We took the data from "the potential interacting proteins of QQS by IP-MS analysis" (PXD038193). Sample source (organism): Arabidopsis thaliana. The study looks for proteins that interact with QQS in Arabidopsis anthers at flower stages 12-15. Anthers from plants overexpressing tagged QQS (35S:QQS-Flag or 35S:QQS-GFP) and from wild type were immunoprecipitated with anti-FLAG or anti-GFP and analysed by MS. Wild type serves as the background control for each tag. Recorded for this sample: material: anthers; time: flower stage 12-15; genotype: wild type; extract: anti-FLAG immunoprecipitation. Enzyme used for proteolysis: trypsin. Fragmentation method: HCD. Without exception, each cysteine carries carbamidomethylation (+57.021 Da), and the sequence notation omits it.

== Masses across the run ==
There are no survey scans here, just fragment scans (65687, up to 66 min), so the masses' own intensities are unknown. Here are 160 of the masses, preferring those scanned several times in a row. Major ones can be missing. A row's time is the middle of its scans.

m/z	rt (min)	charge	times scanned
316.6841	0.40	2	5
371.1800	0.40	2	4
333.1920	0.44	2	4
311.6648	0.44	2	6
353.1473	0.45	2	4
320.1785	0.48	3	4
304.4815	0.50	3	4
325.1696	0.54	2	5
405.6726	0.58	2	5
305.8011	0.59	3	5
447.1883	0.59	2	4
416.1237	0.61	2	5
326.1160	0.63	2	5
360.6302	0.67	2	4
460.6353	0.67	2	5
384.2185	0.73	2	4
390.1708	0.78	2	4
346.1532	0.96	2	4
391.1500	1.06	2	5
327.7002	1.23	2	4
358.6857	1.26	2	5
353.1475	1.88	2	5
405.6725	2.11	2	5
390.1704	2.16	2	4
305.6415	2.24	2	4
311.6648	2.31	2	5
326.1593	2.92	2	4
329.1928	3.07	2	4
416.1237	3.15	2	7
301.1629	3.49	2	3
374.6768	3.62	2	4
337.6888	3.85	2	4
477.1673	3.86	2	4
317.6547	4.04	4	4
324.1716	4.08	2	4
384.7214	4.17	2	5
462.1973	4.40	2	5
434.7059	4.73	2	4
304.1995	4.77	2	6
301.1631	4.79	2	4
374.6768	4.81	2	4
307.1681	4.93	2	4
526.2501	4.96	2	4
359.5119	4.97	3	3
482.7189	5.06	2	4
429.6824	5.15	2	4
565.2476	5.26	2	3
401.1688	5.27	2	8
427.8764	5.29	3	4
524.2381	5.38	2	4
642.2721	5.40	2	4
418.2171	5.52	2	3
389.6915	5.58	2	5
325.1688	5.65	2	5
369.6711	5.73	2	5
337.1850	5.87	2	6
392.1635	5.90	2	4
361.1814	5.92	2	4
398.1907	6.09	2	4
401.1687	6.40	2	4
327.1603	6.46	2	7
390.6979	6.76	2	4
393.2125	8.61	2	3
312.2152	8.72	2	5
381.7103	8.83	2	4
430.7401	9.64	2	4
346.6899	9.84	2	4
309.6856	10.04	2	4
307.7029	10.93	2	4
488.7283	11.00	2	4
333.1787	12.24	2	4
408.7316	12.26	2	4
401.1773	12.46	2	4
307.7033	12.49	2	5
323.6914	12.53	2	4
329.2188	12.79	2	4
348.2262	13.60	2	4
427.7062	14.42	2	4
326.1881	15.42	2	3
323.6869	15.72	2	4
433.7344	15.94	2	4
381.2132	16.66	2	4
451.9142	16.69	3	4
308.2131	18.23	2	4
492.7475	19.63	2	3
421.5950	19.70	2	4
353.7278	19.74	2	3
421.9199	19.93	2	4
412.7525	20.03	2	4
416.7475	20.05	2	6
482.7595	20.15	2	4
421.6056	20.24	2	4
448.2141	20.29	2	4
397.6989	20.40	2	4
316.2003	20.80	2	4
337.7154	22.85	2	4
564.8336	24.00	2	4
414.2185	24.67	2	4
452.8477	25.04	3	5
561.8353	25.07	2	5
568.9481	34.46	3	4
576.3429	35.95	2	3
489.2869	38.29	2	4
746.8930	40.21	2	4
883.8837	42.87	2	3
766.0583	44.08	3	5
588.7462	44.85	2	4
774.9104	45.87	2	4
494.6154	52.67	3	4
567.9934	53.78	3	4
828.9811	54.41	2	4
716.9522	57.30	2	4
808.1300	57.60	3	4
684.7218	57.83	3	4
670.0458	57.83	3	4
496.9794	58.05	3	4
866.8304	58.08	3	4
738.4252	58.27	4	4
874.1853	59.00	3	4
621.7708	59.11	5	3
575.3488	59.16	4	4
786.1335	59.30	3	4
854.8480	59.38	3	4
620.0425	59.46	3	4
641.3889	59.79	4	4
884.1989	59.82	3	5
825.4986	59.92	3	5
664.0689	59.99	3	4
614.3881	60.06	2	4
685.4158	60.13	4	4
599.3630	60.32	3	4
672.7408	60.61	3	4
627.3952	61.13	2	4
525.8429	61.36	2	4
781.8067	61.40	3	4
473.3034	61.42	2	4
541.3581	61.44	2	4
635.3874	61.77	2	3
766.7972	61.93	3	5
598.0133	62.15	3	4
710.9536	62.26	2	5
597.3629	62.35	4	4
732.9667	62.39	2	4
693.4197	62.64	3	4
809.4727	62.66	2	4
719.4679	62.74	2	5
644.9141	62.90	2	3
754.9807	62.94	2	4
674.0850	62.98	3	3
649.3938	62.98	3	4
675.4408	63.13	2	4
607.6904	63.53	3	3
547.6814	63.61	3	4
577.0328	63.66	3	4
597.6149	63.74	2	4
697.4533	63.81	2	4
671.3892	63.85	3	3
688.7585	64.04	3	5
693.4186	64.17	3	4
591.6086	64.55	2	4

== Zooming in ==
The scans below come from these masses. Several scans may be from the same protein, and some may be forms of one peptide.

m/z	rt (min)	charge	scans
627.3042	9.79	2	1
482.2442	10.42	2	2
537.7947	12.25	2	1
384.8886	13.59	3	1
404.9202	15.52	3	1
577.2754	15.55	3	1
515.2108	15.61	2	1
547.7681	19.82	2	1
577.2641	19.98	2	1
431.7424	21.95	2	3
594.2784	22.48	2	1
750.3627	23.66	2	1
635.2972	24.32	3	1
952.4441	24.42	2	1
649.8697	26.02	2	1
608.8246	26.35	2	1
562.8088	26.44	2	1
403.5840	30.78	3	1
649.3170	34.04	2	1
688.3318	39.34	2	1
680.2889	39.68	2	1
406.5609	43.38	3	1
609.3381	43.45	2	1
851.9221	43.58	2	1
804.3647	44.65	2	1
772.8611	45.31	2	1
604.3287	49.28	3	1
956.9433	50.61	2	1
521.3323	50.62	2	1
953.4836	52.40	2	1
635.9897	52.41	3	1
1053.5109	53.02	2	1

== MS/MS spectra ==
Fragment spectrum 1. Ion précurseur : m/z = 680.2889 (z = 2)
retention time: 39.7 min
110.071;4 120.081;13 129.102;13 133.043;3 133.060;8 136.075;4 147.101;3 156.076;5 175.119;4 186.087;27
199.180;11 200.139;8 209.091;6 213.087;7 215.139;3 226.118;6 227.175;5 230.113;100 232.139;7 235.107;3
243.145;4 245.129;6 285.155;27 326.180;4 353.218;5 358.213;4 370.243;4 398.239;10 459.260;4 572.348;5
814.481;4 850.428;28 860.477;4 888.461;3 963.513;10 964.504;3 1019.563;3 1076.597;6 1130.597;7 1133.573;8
Peaks accounted for: none
Proposed peptide: no reliable match

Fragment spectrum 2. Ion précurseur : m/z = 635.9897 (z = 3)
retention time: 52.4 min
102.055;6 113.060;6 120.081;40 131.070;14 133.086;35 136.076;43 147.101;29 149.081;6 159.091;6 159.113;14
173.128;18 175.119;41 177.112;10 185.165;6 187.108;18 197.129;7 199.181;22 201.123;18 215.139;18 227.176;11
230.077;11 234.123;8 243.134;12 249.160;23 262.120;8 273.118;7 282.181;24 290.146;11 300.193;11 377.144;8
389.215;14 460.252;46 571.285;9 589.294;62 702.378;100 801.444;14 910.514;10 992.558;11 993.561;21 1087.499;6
Peaks accounted for: 702.378 y6, 589.294 y5, 460.252 y4, 175.119 y1, 120.081 immonium F, 282.181 b3-H2O, 199.181 int. II-CO, 215.139 int. IE-CO, 173.128 int. SI-CO, 201.123 int. SI, 187.108 b2, 159.113 a2, 389.215 y3, 801.444 y7, 243.134 int. IE, 230.077 int. DN, 300.193 b3, 290.146 y2, 227.176 int. II, 571.285 y5-H2O, 262.120 int. NF, 234.123 int. NF-CO, 377.144 int. DNF, 273.118 y2-NH3, 1087.499 b10-H2O, 102.055 immonium E
Proposed peptide: VSIIDNFDNSVIEAVDR, confident

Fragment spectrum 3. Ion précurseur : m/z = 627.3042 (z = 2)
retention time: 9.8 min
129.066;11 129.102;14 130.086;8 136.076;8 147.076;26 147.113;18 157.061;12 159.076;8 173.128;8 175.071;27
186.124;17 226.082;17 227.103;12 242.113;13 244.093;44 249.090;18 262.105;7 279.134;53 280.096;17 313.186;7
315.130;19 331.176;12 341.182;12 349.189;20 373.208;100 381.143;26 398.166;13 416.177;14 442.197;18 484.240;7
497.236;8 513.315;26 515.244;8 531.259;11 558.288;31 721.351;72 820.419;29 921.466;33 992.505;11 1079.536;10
Peaks accounted for: 373.208 y3, 721.351 y6, 244.093 b3-H2O, 921.466 y8, 558.288 y5, 820.419 y7, 175.071 b2, 147.076 a2, 315.130 b4-H2O, 147.113 y1, 416.177 b5-H2O, 129.102 y1-H2O, 227.103 int. PE, 157.061 b2-H2O, 992.505 y9, 1079.536 y10, 515.244 b6-H2O, 159.076 int. SA, 136.076 immonium Y, 130.086 y1-NH3, 262.105 b3, 484.240 y4-NH3
Proposed peptide: SSSATVYGQPEK, confident

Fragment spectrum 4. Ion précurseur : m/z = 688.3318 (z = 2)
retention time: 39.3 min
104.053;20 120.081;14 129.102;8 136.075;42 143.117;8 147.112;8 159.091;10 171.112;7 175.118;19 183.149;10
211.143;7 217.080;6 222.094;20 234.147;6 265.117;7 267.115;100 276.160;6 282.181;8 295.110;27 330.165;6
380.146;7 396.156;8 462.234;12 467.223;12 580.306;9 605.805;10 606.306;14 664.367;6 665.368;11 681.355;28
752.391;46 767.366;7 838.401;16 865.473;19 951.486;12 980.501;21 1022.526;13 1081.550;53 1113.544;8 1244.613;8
Peaks accounted for: 267.115 a2, 1081.550 y9, 752.391 y6, 136.075 immonium Y, 681.355 y5, 295.110 b2, 980.501 y8, 104.053 immonium M, 865.473 y7, 175.118 y1, 467.223 y3, 580.306 y4, 1244.613 y10, 396.156 b3, 380.146 int. YTD, 265.117 int. YT, 330.165 int. TDL, 217.080 int. TD
Proposed peptide: MYTDLATIYER, confident

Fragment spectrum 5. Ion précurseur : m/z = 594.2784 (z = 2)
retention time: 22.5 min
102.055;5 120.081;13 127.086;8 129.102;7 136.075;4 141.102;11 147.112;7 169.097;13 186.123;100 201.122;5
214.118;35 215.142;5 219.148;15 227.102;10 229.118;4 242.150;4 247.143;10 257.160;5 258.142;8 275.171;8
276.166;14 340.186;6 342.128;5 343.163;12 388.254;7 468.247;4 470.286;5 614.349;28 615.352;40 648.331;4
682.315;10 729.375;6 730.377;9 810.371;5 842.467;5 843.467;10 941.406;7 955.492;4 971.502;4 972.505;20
Peaks accounted for: 219.148 a2, 276.166 y2, 120.081 immonium F, 682.315 y6, 247.143 b2, 941.406 y8, 810.371 y7, 136.075 immonium Y
Proposed peptide: FVMQGAYDTR, probable

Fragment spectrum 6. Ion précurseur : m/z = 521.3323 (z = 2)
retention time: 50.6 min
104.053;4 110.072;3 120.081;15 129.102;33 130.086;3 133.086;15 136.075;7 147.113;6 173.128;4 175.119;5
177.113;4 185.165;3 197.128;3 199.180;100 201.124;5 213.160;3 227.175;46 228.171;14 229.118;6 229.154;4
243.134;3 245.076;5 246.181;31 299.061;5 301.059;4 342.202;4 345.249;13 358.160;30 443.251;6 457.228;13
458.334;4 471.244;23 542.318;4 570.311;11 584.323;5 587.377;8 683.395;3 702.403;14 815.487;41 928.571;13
Peaks accounted for: 199.180 a2, 227.175 b2, 815.487 y7, 246.181 y2, 358.160 int. LDE, 471.244 int. LLDE, 228.171 y2-H2O, 702.403 y6, 457.228 int. DEIV, 928.571 y8, 345.249 y3, 587.377 y5, 229.118 int. LD, 584.323 b5, 245.076 int. DE, 201.124 int. LD-CO, 342.202 int. LLD, 229.154 y2-NH3, 458.334 y4, 213.160 int. IV, 185.165 int. IV-CO, 243.134 int. EI
Proposed peptide: ILLDEIVKV, confident

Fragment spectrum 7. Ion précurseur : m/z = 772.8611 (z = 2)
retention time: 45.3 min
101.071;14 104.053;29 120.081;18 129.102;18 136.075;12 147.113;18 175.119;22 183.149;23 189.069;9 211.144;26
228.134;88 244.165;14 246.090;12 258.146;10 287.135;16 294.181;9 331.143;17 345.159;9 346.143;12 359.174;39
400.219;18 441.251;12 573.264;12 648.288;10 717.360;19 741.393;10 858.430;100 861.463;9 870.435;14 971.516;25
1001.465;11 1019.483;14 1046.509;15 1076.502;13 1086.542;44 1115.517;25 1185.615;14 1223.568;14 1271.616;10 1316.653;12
Peaks accounted for: 359.174 int. AMGV, 104.053 immonium M, 1115.517 y9, 120.081 immonium F, 129.102 y1-H2O, 147.113 y1, 331.143 b4, 870.435 y7, 101.071 immonium Q, 441.251 y3, 741.393 y6, 1271.616 y11, 345.159 int. VNM, 294.181 y2
Proposed peptide: AAMGVNMETAQFFK, confident

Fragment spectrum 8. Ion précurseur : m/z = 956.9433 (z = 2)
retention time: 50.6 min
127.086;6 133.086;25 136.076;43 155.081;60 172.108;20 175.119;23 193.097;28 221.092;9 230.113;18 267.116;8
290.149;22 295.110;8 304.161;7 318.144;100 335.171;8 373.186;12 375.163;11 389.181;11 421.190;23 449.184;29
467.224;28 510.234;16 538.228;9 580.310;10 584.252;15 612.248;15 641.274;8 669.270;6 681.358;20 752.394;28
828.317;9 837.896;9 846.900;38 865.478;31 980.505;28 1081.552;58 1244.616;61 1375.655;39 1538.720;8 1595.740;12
Compared with scan 4, the neutral mass is about 537.22 Da heavier. Shared peaks include scan 4's y3, y4, y5, y6, y7, y8, y9 and y10.
Peaks accounted for: 318.144 b3, 1244.616 y10, 155.081 int. PG, 1081.552 y9, 136.076 immonium Y, 1375.655 y11, 846.900 y14++, 865.478 y7, 449.184 int. PGYM, 193.097 a2, 752.394 y6, 980.505 y8, 467.224 y3, 175.119 y1, 290.149 a3, 681.358 y5, 510.234 a5, 612.248 int. PGYMY, 1595.740 y13, 375.163 b4, 580.310 y4, 538.228 b5, 221.092 b2, 837.896 y14-H2O++, 267.116 int. YM-CO, 641.274 a6, 295.110 int. YM, 1538.720 y12, 304.161 y2, 669.270 b6, 127.086 int. PG-CO
Proposed peptide: GYPGYMYTDLATIYER, confident

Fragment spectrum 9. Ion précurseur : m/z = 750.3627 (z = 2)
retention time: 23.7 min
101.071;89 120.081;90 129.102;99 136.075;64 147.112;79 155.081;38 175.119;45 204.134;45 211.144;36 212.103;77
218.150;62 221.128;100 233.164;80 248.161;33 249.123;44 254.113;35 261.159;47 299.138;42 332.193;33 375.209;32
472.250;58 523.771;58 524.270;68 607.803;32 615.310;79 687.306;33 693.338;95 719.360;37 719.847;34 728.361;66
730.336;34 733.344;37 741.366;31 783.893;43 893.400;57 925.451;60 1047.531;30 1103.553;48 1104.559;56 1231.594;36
Peaks accounted for: 129.102 y1-H2O, 693.338 y14++, 101.071 immonium Q, 147.112 y1, 615.310 y7, 212.103 b2, 136.075 immonium Y, 218.150 y2, 893.400 y9, 1231.594 y12, 730.336 y8
Proposed peptide: NPGPLQYDGPGADAK, confident

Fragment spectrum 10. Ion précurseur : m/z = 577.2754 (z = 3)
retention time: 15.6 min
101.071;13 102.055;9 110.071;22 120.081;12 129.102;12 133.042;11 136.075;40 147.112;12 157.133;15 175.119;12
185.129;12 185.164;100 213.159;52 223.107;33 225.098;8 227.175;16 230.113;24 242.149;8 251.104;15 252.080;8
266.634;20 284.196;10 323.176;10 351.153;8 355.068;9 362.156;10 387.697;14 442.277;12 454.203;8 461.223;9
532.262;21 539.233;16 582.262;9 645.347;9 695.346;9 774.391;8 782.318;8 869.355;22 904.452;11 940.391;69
Peaks accounted for: 230.113 y2, 110.071 immonium H, 532.262 b5, 266.634 b5++, 387.697 b7++, 101.071 immonium Q, 133.042 immonium C(cam), 323.176 b6++, 362.156 b3, 284.196 int. VAL, 695.346 y6, 582.262 y5, 461.223 b4, 645.347 b6, 102.055 immonium E, 225.098 b2, 454.203 y4, 774.391 b7
Proposed peptide: HSHVALECTLQSHPN, confident

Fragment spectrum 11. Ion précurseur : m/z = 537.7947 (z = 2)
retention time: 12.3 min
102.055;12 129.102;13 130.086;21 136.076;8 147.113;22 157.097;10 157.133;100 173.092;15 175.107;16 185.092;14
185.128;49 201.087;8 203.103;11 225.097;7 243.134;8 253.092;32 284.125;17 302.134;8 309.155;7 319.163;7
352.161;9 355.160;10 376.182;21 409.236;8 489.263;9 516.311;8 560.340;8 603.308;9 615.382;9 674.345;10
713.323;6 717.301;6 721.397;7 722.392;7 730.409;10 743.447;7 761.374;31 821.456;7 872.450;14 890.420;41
Peaks accounted for: 147.113 y1, 130.086 y1-NH3, 175.107 a2, 185.092 b2-H2O, 129.102 y1-H2O, 102.055 immonium E, 203.103 b2, 615.382 y6, 516.311 y5, 743.447 y7
Proposed peptide: TTEQVNAALK, confident
Likely co-fragmented peptide: ALESANLGGDK, charge 2, m/z 537.78; its peaks: 185.128 b2, 319.163 y3, 376.182 y4, 489.263 y5, 603.308 y6, 674.345 y7, 761.374 y8, 890.420 y9

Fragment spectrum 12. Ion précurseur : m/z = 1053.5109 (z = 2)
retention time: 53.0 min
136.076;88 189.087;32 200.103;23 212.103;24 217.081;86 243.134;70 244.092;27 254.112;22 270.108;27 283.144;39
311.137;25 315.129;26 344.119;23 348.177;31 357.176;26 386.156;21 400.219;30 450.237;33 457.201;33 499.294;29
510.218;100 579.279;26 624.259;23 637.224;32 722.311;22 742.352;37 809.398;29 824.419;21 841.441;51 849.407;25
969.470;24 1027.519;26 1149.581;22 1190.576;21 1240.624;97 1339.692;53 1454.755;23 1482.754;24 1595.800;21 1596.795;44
Peaks accounted for: 1240.624 y11, 136.076 immonium Y, 1339.692 y12, 283.144 a2, 450.237 y4, 457.201 int. DNNL, 637.224 b5-NH3, 579.279 y5, 311.137 b2, 969.470 y8, 344.119 int. DNN
Proposed peptide: YFDNNLVGTINLYETMAK, probable

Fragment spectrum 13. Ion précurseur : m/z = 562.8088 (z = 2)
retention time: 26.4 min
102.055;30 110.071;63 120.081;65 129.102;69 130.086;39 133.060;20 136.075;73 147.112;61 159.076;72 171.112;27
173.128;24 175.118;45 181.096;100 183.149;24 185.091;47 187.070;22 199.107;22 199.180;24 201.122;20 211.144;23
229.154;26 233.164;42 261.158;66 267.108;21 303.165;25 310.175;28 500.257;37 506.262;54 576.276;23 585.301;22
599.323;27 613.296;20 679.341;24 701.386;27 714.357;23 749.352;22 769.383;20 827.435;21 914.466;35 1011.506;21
Peaks accounted for: 506.262 y10++, 175.118 y1, 500.257 y5, 914.466 y9, 599.323 y6, 183.149 a2, 714.357 y7, 211.144 b2, 827.435 y8
Proposed peptide: IPSLDVGPNGR, confident

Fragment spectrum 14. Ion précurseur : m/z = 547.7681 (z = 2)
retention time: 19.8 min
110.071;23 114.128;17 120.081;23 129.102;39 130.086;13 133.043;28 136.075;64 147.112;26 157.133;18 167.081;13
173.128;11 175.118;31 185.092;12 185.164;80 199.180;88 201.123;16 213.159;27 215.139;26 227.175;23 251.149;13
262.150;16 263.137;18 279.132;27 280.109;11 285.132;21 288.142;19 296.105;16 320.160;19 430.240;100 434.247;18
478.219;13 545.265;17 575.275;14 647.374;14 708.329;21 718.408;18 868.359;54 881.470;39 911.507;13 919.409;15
Peaks accounted for: 430.240 y4, 199.180 a2, 136.075 immonium Y, 868.359 y7, 175.118 y1, 133.043 immonium C(cam), 227.175 b2, 708.329 y6, 545.265 y5, 262.150 y2
Proposed peptide: LICYDPASR, confident

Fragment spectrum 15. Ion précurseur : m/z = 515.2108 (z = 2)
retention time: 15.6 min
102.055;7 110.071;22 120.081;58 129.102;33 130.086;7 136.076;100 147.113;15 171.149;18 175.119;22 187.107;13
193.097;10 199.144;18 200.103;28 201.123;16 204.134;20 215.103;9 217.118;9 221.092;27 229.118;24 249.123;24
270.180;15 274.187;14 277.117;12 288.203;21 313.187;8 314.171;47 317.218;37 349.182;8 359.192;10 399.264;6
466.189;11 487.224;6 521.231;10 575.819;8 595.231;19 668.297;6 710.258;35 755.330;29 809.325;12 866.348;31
Peaks accounted for: 136.076 immonium Y, 710.258 y5, 866.348 y7, 221.092 b2, 175.119 y1, 595.231 y4, 809.325 y6, 466.189 y3, 193.097 a2, 102.055 immonium E
Proposed peptide: YGVDEMCR, confident

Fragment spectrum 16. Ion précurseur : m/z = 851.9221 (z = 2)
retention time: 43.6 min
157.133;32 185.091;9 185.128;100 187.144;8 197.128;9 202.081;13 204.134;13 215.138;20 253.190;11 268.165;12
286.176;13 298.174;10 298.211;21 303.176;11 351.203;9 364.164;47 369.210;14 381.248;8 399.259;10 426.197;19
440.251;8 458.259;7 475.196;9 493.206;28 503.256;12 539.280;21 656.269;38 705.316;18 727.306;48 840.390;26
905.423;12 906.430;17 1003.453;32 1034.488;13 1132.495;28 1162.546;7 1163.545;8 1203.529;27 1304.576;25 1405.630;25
Peaks accounted for: 185.128 b2, 727.306 y6, 364.164 y3, 656.269 y5, 1003.453 y8, 157.133 a2, 1132.495 y9, 493.206 y4, 1203.529 y10, 840.390 y7, 1304.576 y11, 1405.630 y12, 298.211 b3, 215.138 int. LT, 286.176 int. ALT, 204.134 y2, 268.165 int. ALT-H2O, 399.259 b4, 475.196 y4-H2O, 197.128 int. LT-H2O, 187.144 int. LT-CO, 381.248 b4-H2O
Proposed peptide: IALTTAEYLAYECGK, confident

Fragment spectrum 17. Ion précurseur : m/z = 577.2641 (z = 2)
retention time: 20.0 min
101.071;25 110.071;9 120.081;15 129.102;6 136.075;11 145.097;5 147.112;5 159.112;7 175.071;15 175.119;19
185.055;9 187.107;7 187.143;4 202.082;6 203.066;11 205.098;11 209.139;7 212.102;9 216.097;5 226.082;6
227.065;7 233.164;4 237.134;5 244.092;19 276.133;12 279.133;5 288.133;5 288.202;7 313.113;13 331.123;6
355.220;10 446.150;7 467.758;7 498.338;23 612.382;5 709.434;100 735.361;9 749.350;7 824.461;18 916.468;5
Peaks accounted for: 749.350 y6, 129.102 y1-H2O, 147.112 y1, 145.097 a2
Proposed peptide: ATTMEMLNDK, possible

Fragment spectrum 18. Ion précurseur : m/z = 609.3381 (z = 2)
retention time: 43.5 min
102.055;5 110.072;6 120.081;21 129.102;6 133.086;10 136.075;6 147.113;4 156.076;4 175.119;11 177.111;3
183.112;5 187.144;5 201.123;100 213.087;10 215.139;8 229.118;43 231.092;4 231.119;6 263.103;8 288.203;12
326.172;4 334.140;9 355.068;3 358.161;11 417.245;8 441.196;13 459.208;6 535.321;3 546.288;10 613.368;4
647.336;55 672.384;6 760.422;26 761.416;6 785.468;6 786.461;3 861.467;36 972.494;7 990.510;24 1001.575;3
Peaks accounted for: 120.081 immonium F, 546.288 b5, 334.140 b3, 263.103 b2, 129.102 y1-H2O, 672.384 y6, 110.072 immonium H, 785.468 y7, 147.113 y1, 535.321 y5
Proposed peptide: FDAVIHFAGLK, probable
Likely co-fragmented peptide: DLETITEELR, charge 2, m/z 609.81; its peaks: 175.119 y1, 229.118 b2, 288.203 y2, 358.161 b3, 417.245 y3, 459.208 b4, 647.336 y5, 760.422 y6, 861.467 y7, 990.510 y8

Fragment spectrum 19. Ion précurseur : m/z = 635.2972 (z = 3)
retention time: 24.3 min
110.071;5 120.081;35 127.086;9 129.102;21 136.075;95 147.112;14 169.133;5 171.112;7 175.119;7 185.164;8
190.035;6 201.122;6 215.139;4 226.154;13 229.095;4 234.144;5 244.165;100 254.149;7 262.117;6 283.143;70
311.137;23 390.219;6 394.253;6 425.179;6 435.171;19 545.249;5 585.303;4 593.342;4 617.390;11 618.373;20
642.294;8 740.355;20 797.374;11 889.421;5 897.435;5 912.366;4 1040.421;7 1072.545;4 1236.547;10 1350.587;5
Peaks accounted for: 244.165 y2, 136.075 immonium Y, 283.143 a2, 120.081 immonium F, 311.137 b2, 129.102 y1-H2O, 740.355 y15++, 147.112 y1, 226.154 y2-H2O, 797.374 y16++, 642.294 y13++, 171.112 int. IG, 254.149 int. PVG, 201.122 int. SI, 425.179 b3, 262.117 int. FN, 110.071 immonium H, 545.249 y5, 889.421 y9
Proposed peptide: YFNPVGAHESGSIGEDPK, probable

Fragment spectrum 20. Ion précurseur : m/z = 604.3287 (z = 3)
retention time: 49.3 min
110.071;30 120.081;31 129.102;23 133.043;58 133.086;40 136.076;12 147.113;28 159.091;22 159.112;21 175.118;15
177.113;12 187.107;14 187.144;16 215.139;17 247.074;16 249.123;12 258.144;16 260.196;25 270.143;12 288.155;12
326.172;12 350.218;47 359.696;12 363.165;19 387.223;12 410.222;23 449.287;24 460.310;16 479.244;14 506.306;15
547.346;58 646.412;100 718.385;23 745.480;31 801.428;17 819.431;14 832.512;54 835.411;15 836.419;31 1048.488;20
Peaks accounted for: 646.412 y6, 547.346 y5, 133.043 immonium C(cam), 832.512 y8, 350.218 b3, 745.480 y7, 110.071 immonium H, 147.113 y1, 260.196 y2, 449.287 b4, 410.222 b8++, 718.385 b7, 129.102 y1-H2O, 159.112 int. SV-CO, 1048.488 b10-H2O, 801.428 b8-H2O, 460.310 y4, 187.144 y3++, 506.306 b5, 819.431 b8, 187.107 int. SV, 387.223 int. VSSL, 288.155 int. SSL, 359.696 b7++, 270.143 int. SSL-H2O
Proposed peptide: VLHVGPDTCSVVSSLLK, confident

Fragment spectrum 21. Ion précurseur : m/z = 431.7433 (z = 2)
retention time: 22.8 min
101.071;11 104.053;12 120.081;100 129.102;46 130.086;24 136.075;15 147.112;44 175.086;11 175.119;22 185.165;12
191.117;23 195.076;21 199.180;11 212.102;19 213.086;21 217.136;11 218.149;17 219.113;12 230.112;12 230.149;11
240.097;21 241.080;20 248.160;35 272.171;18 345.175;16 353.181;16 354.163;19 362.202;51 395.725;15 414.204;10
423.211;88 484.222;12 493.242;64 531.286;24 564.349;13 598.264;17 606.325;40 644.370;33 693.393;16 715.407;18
Peaks accounted for: 120.081 immonium F, 644.370 y6, 191.117 a2, 175.119 y1, 715.407 y7, 219.113 b2
Proposed peptide: FAGEIGIR, possible / FALENIR, possible

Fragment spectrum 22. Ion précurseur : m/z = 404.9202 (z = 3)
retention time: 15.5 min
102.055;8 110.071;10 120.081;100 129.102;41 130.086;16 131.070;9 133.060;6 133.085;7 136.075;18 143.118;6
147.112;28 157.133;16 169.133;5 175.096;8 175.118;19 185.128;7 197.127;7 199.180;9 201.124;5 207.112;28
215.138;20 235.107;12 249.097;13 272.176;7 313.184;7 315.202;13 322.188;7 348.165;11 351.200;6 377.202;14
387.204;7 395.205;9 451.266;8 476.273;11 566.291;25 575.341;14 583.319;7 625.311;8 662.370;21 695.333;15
Peaks accounted for: none
Proposed peptide: not identified

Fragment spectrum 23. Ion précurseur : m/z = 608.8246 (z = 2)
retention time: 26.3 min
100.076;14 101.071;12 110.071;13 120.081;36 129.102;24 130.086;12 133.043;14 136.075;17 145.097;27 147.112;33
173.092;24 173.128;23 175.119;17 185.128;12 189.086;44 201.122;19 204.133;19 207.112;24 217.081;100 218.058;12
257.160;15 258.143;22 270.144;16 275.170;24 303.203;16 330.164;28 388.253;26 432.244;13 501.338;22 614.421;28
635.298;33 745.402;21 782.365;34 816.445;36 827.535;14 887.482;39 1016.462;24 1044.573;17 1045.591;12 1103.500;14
Peaks accounted for: 217.081 b2, 189.086 a2, 887.482 y9, 816.445 y8, 147.112 y1, 330.164 b3, 129.102 y1-H2O, 745.402 y7, 204.133 y2, 303.203 y3, 432.244 y4, 130.086 y1-NH3
Proposed peptide: SEIAAAEIEVGK, confident
Likely co-fragmented peptide: LSSFFSGTQDK, charge 2, m/z 608.80; its peaks: 201.122 b2, 635.298 y6, 782.365 y7, 1016.462 y9, 1103.500 y10

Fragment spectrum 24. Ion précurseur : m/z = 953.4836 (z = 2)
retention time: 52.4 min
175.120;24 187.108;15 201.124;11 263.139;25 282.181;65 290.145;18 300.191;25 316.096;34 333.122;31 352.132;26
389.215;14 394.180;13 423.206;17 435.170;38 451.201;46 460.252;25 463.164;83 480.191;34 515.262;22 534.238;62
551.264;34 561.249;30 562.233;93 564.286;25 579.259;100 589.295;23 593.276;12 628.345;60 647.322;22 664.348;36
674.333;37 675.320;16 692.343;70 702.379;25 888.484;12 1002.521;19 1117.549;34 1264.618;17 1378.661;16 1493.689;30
The same neutral mass as scan 2, in a different charge state and at about the same time. The peaks in common include scan 2's b2, b3, y1, y2, y3, y4, y5 and y6.
Peaks accounted for: 282.181 b3-H2O, 1117.549 y10, 1493.689 y13, 300.191 b3, 460.252 y4, 702.379 y6, 175.120 y1, 589.295 y5, 1002.521 y9, 290.145 y2, 1264.618 y11, 1378.661 y12, 187.108 b2, 389.215 y3, 888.484 y8
Proposed peptide: VSIIDNFDNSVIEAVDR, confident

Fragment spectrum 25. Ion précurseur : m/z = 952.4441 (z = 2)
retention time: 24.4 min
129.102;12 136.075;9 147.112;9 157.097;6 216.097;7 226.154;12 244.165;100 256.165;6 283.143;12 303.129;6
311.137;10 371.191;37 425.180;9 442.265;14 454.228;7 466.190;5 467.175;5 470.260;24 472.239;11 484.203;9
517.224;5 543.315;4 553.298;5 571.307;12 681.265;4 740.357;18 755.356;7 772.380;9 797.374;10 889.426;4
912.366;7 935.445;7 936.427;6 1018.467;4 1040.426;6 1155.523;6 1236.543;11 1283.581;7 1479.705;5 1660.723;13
Same neutral mass as scan 19, in a different charge state and at about the same time. Recurring here: that scan's b2, b3, y1, y2, y9, y15++ and y16++.
Peaks accounted for: 244.165 y2, 740.357 y15++, 1660.723 b16, 226.154 y2-H2O, 283.143 a2, 129.102 y1-H2O, 311.137 b2, 797.374 y16++, 136.075 immonium Y, 425.180 b3, 147.112 y1, 1283.581 y13, 1155.523 y11, 157.097 int. VG, 1479.705 y15, 889.426 y9, 1018.467 y10
Proposed peptide: YFNPVGAHESGSIGEDPK, probable

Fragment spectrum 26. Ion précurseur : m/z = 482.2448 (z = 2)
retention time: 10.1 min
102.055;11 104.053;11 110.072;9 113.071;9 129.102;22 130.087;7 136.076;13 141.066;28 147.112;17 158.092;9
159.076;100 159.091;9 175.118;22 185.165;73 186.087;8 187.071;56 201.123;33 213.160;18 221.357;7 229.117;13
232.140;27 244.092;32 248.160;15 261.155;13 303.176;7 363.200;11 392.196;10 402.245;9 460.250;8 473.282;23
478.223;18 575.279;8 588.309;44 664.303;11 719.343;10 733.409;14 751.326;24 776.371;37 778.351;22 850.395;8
Peaks accounted for: 185.165 a2, 751.326 y6, 129.102 y1-H2O, 213.160 b2, 147.112 y1, 261.155 y2, 104.053 immonium M, 102.055 immonium E, 392.196 y3, 850.395 y7, 130.087 y1-NH3
Proposed peptide: LVETEMNK, probable

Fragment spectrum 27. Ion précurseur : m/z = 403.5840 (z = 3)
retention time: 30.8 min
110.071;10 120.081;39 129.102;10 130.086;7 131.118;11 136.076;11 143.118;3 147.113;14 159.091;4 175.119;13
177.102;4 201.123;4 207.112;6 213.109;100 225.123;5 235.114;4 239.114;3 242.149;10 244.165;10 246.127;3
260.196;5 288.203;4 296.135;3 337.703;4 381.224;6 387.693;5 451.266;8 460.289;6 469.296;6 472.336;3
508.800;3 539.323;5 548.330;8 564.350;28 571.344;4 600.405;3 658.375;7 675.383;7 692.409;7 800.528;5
Peaks accounted for: 147.113 y1, 129.102 y1-H2O, 244.165 a3, 110.071 immonium H, 548.330 y10++, 130.086 y1-NH3, 469.296 y8++, 460.289 y8-H2O++, 539.323 y10-H2O++, 800.528 y7, 260.196 y2, 600.405 y5, 296.135 int. GTH, 143.118 a2
Proposed peptide: IGTHTVVQLLK, confident

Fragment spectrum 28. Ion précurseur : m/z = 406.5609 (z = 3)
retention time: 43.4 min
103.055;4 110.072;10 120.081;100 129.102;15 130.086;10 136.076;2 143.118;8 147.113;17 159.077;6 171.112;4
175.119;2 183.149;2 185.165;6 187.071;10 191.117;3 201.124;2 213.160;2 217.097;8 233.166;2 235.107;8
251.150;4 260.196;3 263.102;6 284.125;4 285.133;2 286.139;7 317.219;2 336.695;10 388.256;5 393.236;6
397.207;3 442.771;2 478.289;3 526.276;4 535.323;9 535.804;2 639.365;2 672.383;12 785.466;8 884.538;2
The same neutral mass as scan 18, at another charge and at about the same time. Shared peaks include that scan's b2, y1, y5, y6 and y7.
Peaks accounted for: 120.081 immonium F, 147.113 y1, 129.102 y1-H2O, 672.383 y6, 130.086 y1-NH3, 187.071 int. DA, 110.072 immonium H, 336.695 y6++, 535.323 y5, 235.107 a2, 143.118 int. AV-CO, 785.466 y7, 286.139 int. DAV, 393.236 y7++, 185.165 int. VI-CO, 263.102 b2, 159.077 int. DA-CO, 388.256 y4, 171.112 int. AV, 251.150 int. IH, 260.196 y2, 478.289 y9++, 213.160 int. VI, 285.133 int. HF, 442.771 y8++, 317.219 y3, 535.804 y10++, 884.538 y8
Proposed peptide: FDAVIHFAGLK, confident

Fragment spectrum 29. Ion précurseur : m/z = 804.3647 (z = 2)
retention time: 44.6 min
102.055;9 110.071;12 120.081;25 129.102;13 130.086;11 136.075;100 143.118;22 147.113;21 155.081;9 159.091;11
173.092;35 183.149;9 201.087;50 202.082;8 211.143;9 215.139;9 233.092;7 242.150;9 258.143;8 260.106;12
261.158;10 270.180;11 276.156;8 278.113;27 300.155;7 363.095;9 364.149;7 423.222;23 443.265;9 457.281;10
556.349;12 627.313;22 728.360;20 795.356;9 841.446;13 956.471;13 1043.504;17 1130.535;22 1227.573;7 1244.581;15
Peaks accounted for: 136.075 immonium Y, 201.087 b2, 173.092 a2, 278.113 int. YN, 120.081 immonium F, 423.222 y3, 1130.535 y10, 627.313 y5, 147.113 y1, 728.360 y6, 1043.504 y9, 1244.581 y11, 956.471 y8, 129.102 y1-H2O, 841.446 y7, 130.086 y1-NH3, 102.055 immonium E, 795.356 parent-H2O++, 215.139 int. LT, 202.082 int. NS, 276.156 y2, 258.143 y2-H2O, 364.149 b3
Proposed peptide: AEYNSSDLTGFFEK, confident

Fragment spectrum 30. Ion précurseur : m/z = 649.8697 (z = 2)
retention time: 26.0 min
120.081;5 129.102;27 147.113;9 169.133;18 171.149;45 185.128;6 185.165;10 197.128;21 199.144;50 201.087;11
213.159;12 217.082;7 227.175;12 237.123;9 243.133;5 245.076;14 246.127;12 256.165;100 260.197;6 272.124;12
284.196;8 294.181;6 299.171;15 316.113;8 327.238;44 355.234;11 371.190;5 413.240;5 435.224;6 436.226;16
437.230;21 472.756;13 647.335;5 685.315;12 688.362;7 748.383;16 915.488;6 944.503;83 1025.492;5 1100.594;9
Peaks accounted for: 256.165 b3, 944.503 y9, 199.144 b2, 171.149 a2, 327.238 a4, 129.102 y1-H2O, 197.128 int. VP, 169.133 int. VP-CO, 748.383 y7, 472.756 y9++, 355.234 b4, 1100.594 y11, 147.113 y1, 260.197 y2, 647.335 y6
Proposed peptide: VVGVPVTTNGDLK, confident

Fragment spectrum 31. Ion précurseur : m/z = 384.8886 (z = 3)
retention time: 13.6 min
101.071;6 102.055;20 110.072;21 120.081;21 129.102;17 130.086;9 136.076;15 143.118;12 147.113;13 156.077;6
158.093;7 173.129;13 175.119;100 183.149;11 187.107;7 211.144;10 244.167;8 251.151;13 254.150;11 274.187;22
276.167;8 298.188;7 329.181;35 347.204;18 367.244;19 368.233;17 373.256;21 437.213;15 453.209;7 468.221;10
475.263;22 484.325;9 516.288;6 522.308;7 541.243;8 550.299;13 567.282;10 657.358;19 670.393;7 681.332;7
Peaks accounted for: 175.119 y1, 274.187 y2, 110.072 immonium H, 373.256 y3, 468.221 b5, 158.093 y1-NH3, 681.332 b7
Proposed peptide: STHAAVNVVVR, confident

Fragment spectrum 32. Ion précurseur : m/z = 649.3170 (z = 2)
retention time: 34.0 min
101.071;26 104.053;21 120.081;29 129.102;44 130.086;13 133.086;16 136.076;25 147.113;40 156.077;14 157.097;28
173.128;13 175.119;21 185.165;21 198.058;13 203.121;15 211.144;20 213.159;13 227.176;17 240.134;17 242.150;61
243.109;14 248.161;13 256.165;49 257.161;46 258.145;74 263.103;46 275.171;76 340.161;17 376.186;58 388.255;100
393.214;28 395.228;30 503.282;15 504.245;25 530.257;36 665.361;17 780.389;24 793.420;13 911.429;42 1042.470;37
Peaks accounted for: 256.165 b3, 129.102 a2, 911.429 y8, 147.113 y1, 1042.470 y9, 395.228 y3, 120.081 immonium F, 157.097 b2, 780.389 y7, 104.053 immonium M, 665.361 y6, 130.086 y1-NH3, 248.161 y2
Proposed peptide: VGVMMDNGVFTK, confident

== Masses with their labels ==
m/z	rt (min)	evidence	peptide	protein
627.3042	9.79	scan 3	SSSATVYGQPEK	UGE1
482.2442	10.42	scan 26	LVETEMNK	PFP-ALPHA1 (or a close relative)
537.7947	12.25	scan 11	TTEQVNAALK	PFP-ALPHA1 (or a close relative)
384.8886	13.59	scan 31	STHAAVNVVVR	Small ribosomal subunit protein mS29 (A0A654EAI6)
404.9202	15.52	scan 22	unlabelled	-
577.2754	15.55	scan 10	HSHVALECTLQSHPN	PFP-ALPHA1 (or a close relative)
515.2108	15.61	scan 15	YGVDEMCR	UGE1 (or a close relative)
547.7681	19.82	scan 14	LICYDPASR	CDKF-1
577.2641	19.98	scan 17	ATTMEMLNDK (uncertain)	CDKF-1, if the peptide is right
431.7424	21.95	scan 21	FAGEIGIR (only a guess)	PROP1-like PPR domain-containing protein (A0A654ECT9), if the peptide is right
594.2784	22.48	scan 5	FVMQGAYDTR	VHA-B3 (or a close relative)
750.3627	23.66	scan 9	NPGPLQYDGPGADAK	PFP-ALPHA1
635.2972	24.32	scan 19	YFNPVGAHESGSIGEDPK	UGE1
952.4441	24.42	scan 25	YFNPVGAHESGSIGEDPK	UGE1
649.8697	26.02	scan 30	VVGVPVTTNGDLK	PFP-ALPHA1
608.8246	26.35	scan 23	SEIAAAEIEVGK	UGT78D1
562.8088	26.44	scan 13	IPSLDVGPNGR	Small ribosomal subunit protein mS29 (A0A654EAI6)
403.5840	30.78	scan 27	IGTHTVVQLLK	UGE1
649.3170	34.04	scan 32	VGVMMDNGVFTK	UGT78D1
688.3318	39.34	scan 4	MYTDLATIYER	VHA-B3 (or a close relative)
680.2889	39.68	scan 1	unlabelled	-
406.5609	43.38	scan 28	FDAVIHFAGLK	UGE1 (or a close relative)
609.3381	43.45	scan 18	FDAVIHFAGLK	UGE1 (or a close relative)
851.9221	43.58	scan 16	IALTTAEYLAYECGK	VHA-B3 (or a close relative)
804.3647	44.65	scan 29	AEYNSSDLTGFFEK	NUDT20
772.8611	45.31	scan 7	AAMGVNMETAQFFK	VHA-B3 (or a close relative)
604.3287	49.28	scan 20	VLHVGPDTCSVVSSLLK	CGR2
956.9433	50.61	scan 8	GYPGYMYTDLATIYER	VHA-B3 (or a close relative)
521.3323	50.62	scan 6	ILLDEIVKV	UGT78D1
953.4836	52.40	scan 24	VSIIDNFDNSVIEAVDR	UGE1
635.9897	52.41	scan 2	VSIIDNFDNSVIEAVDR	UGE1
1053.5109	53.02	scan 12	YFDNNLVGTINLYETMAK	UGE1 (or a close relative)

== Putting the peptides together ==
- Scans 2, 3, 12, 15, 18, 19, 24, 25, 27 and 28: 7 peptides of Bifunctional UDP-glucose 4-epimerase and UDP-xylose 4-epimerase 1 (UGE1, Q42605). These scans cover residues 18-28, 33-49, 84-94, 106-123, 132-143, 186-203 and 327-334 of its 351 residues. 3 of the peptides could also come from a close relative.
- Scans 4, 5, 7, 8 and 16: 5 peptides of V-type proton ATPase subunit B3 (VHA-B3, Q8W4E2). These scans cover residues 209-222, 254-268, 299-314 and 439-448 of its 487 residues. Each could also come from a close relative.
- Scans 6, 23 and 32: 3 peptides of Flavonol-3-O-rhamnosyltransferase (UGT78D1, Q9S9P6). These scans cover residues 100-111, 388-399 and 445-453 of its 453 residues.
- Scans 9, 10, 11, 26 and 30: 5 peptides of Pyrophosphate--fructose 6-phosphate 1-phosphotransferase subunit alpha 1 (PFP-ALPHA1, Q9SYP2). These scans cover residues 165-174, 212-224, 269-283, 402-409 and 539-553 of its 614 residues. 3 of the peptides could also come from a close relative.
- Scans 13 and 31: 2 peptides of Small ribosomal subunit protein mS29 (At1g16870, A0A654EAI6). These scans cover residues 111-121 and 328-338 of its 480 residues.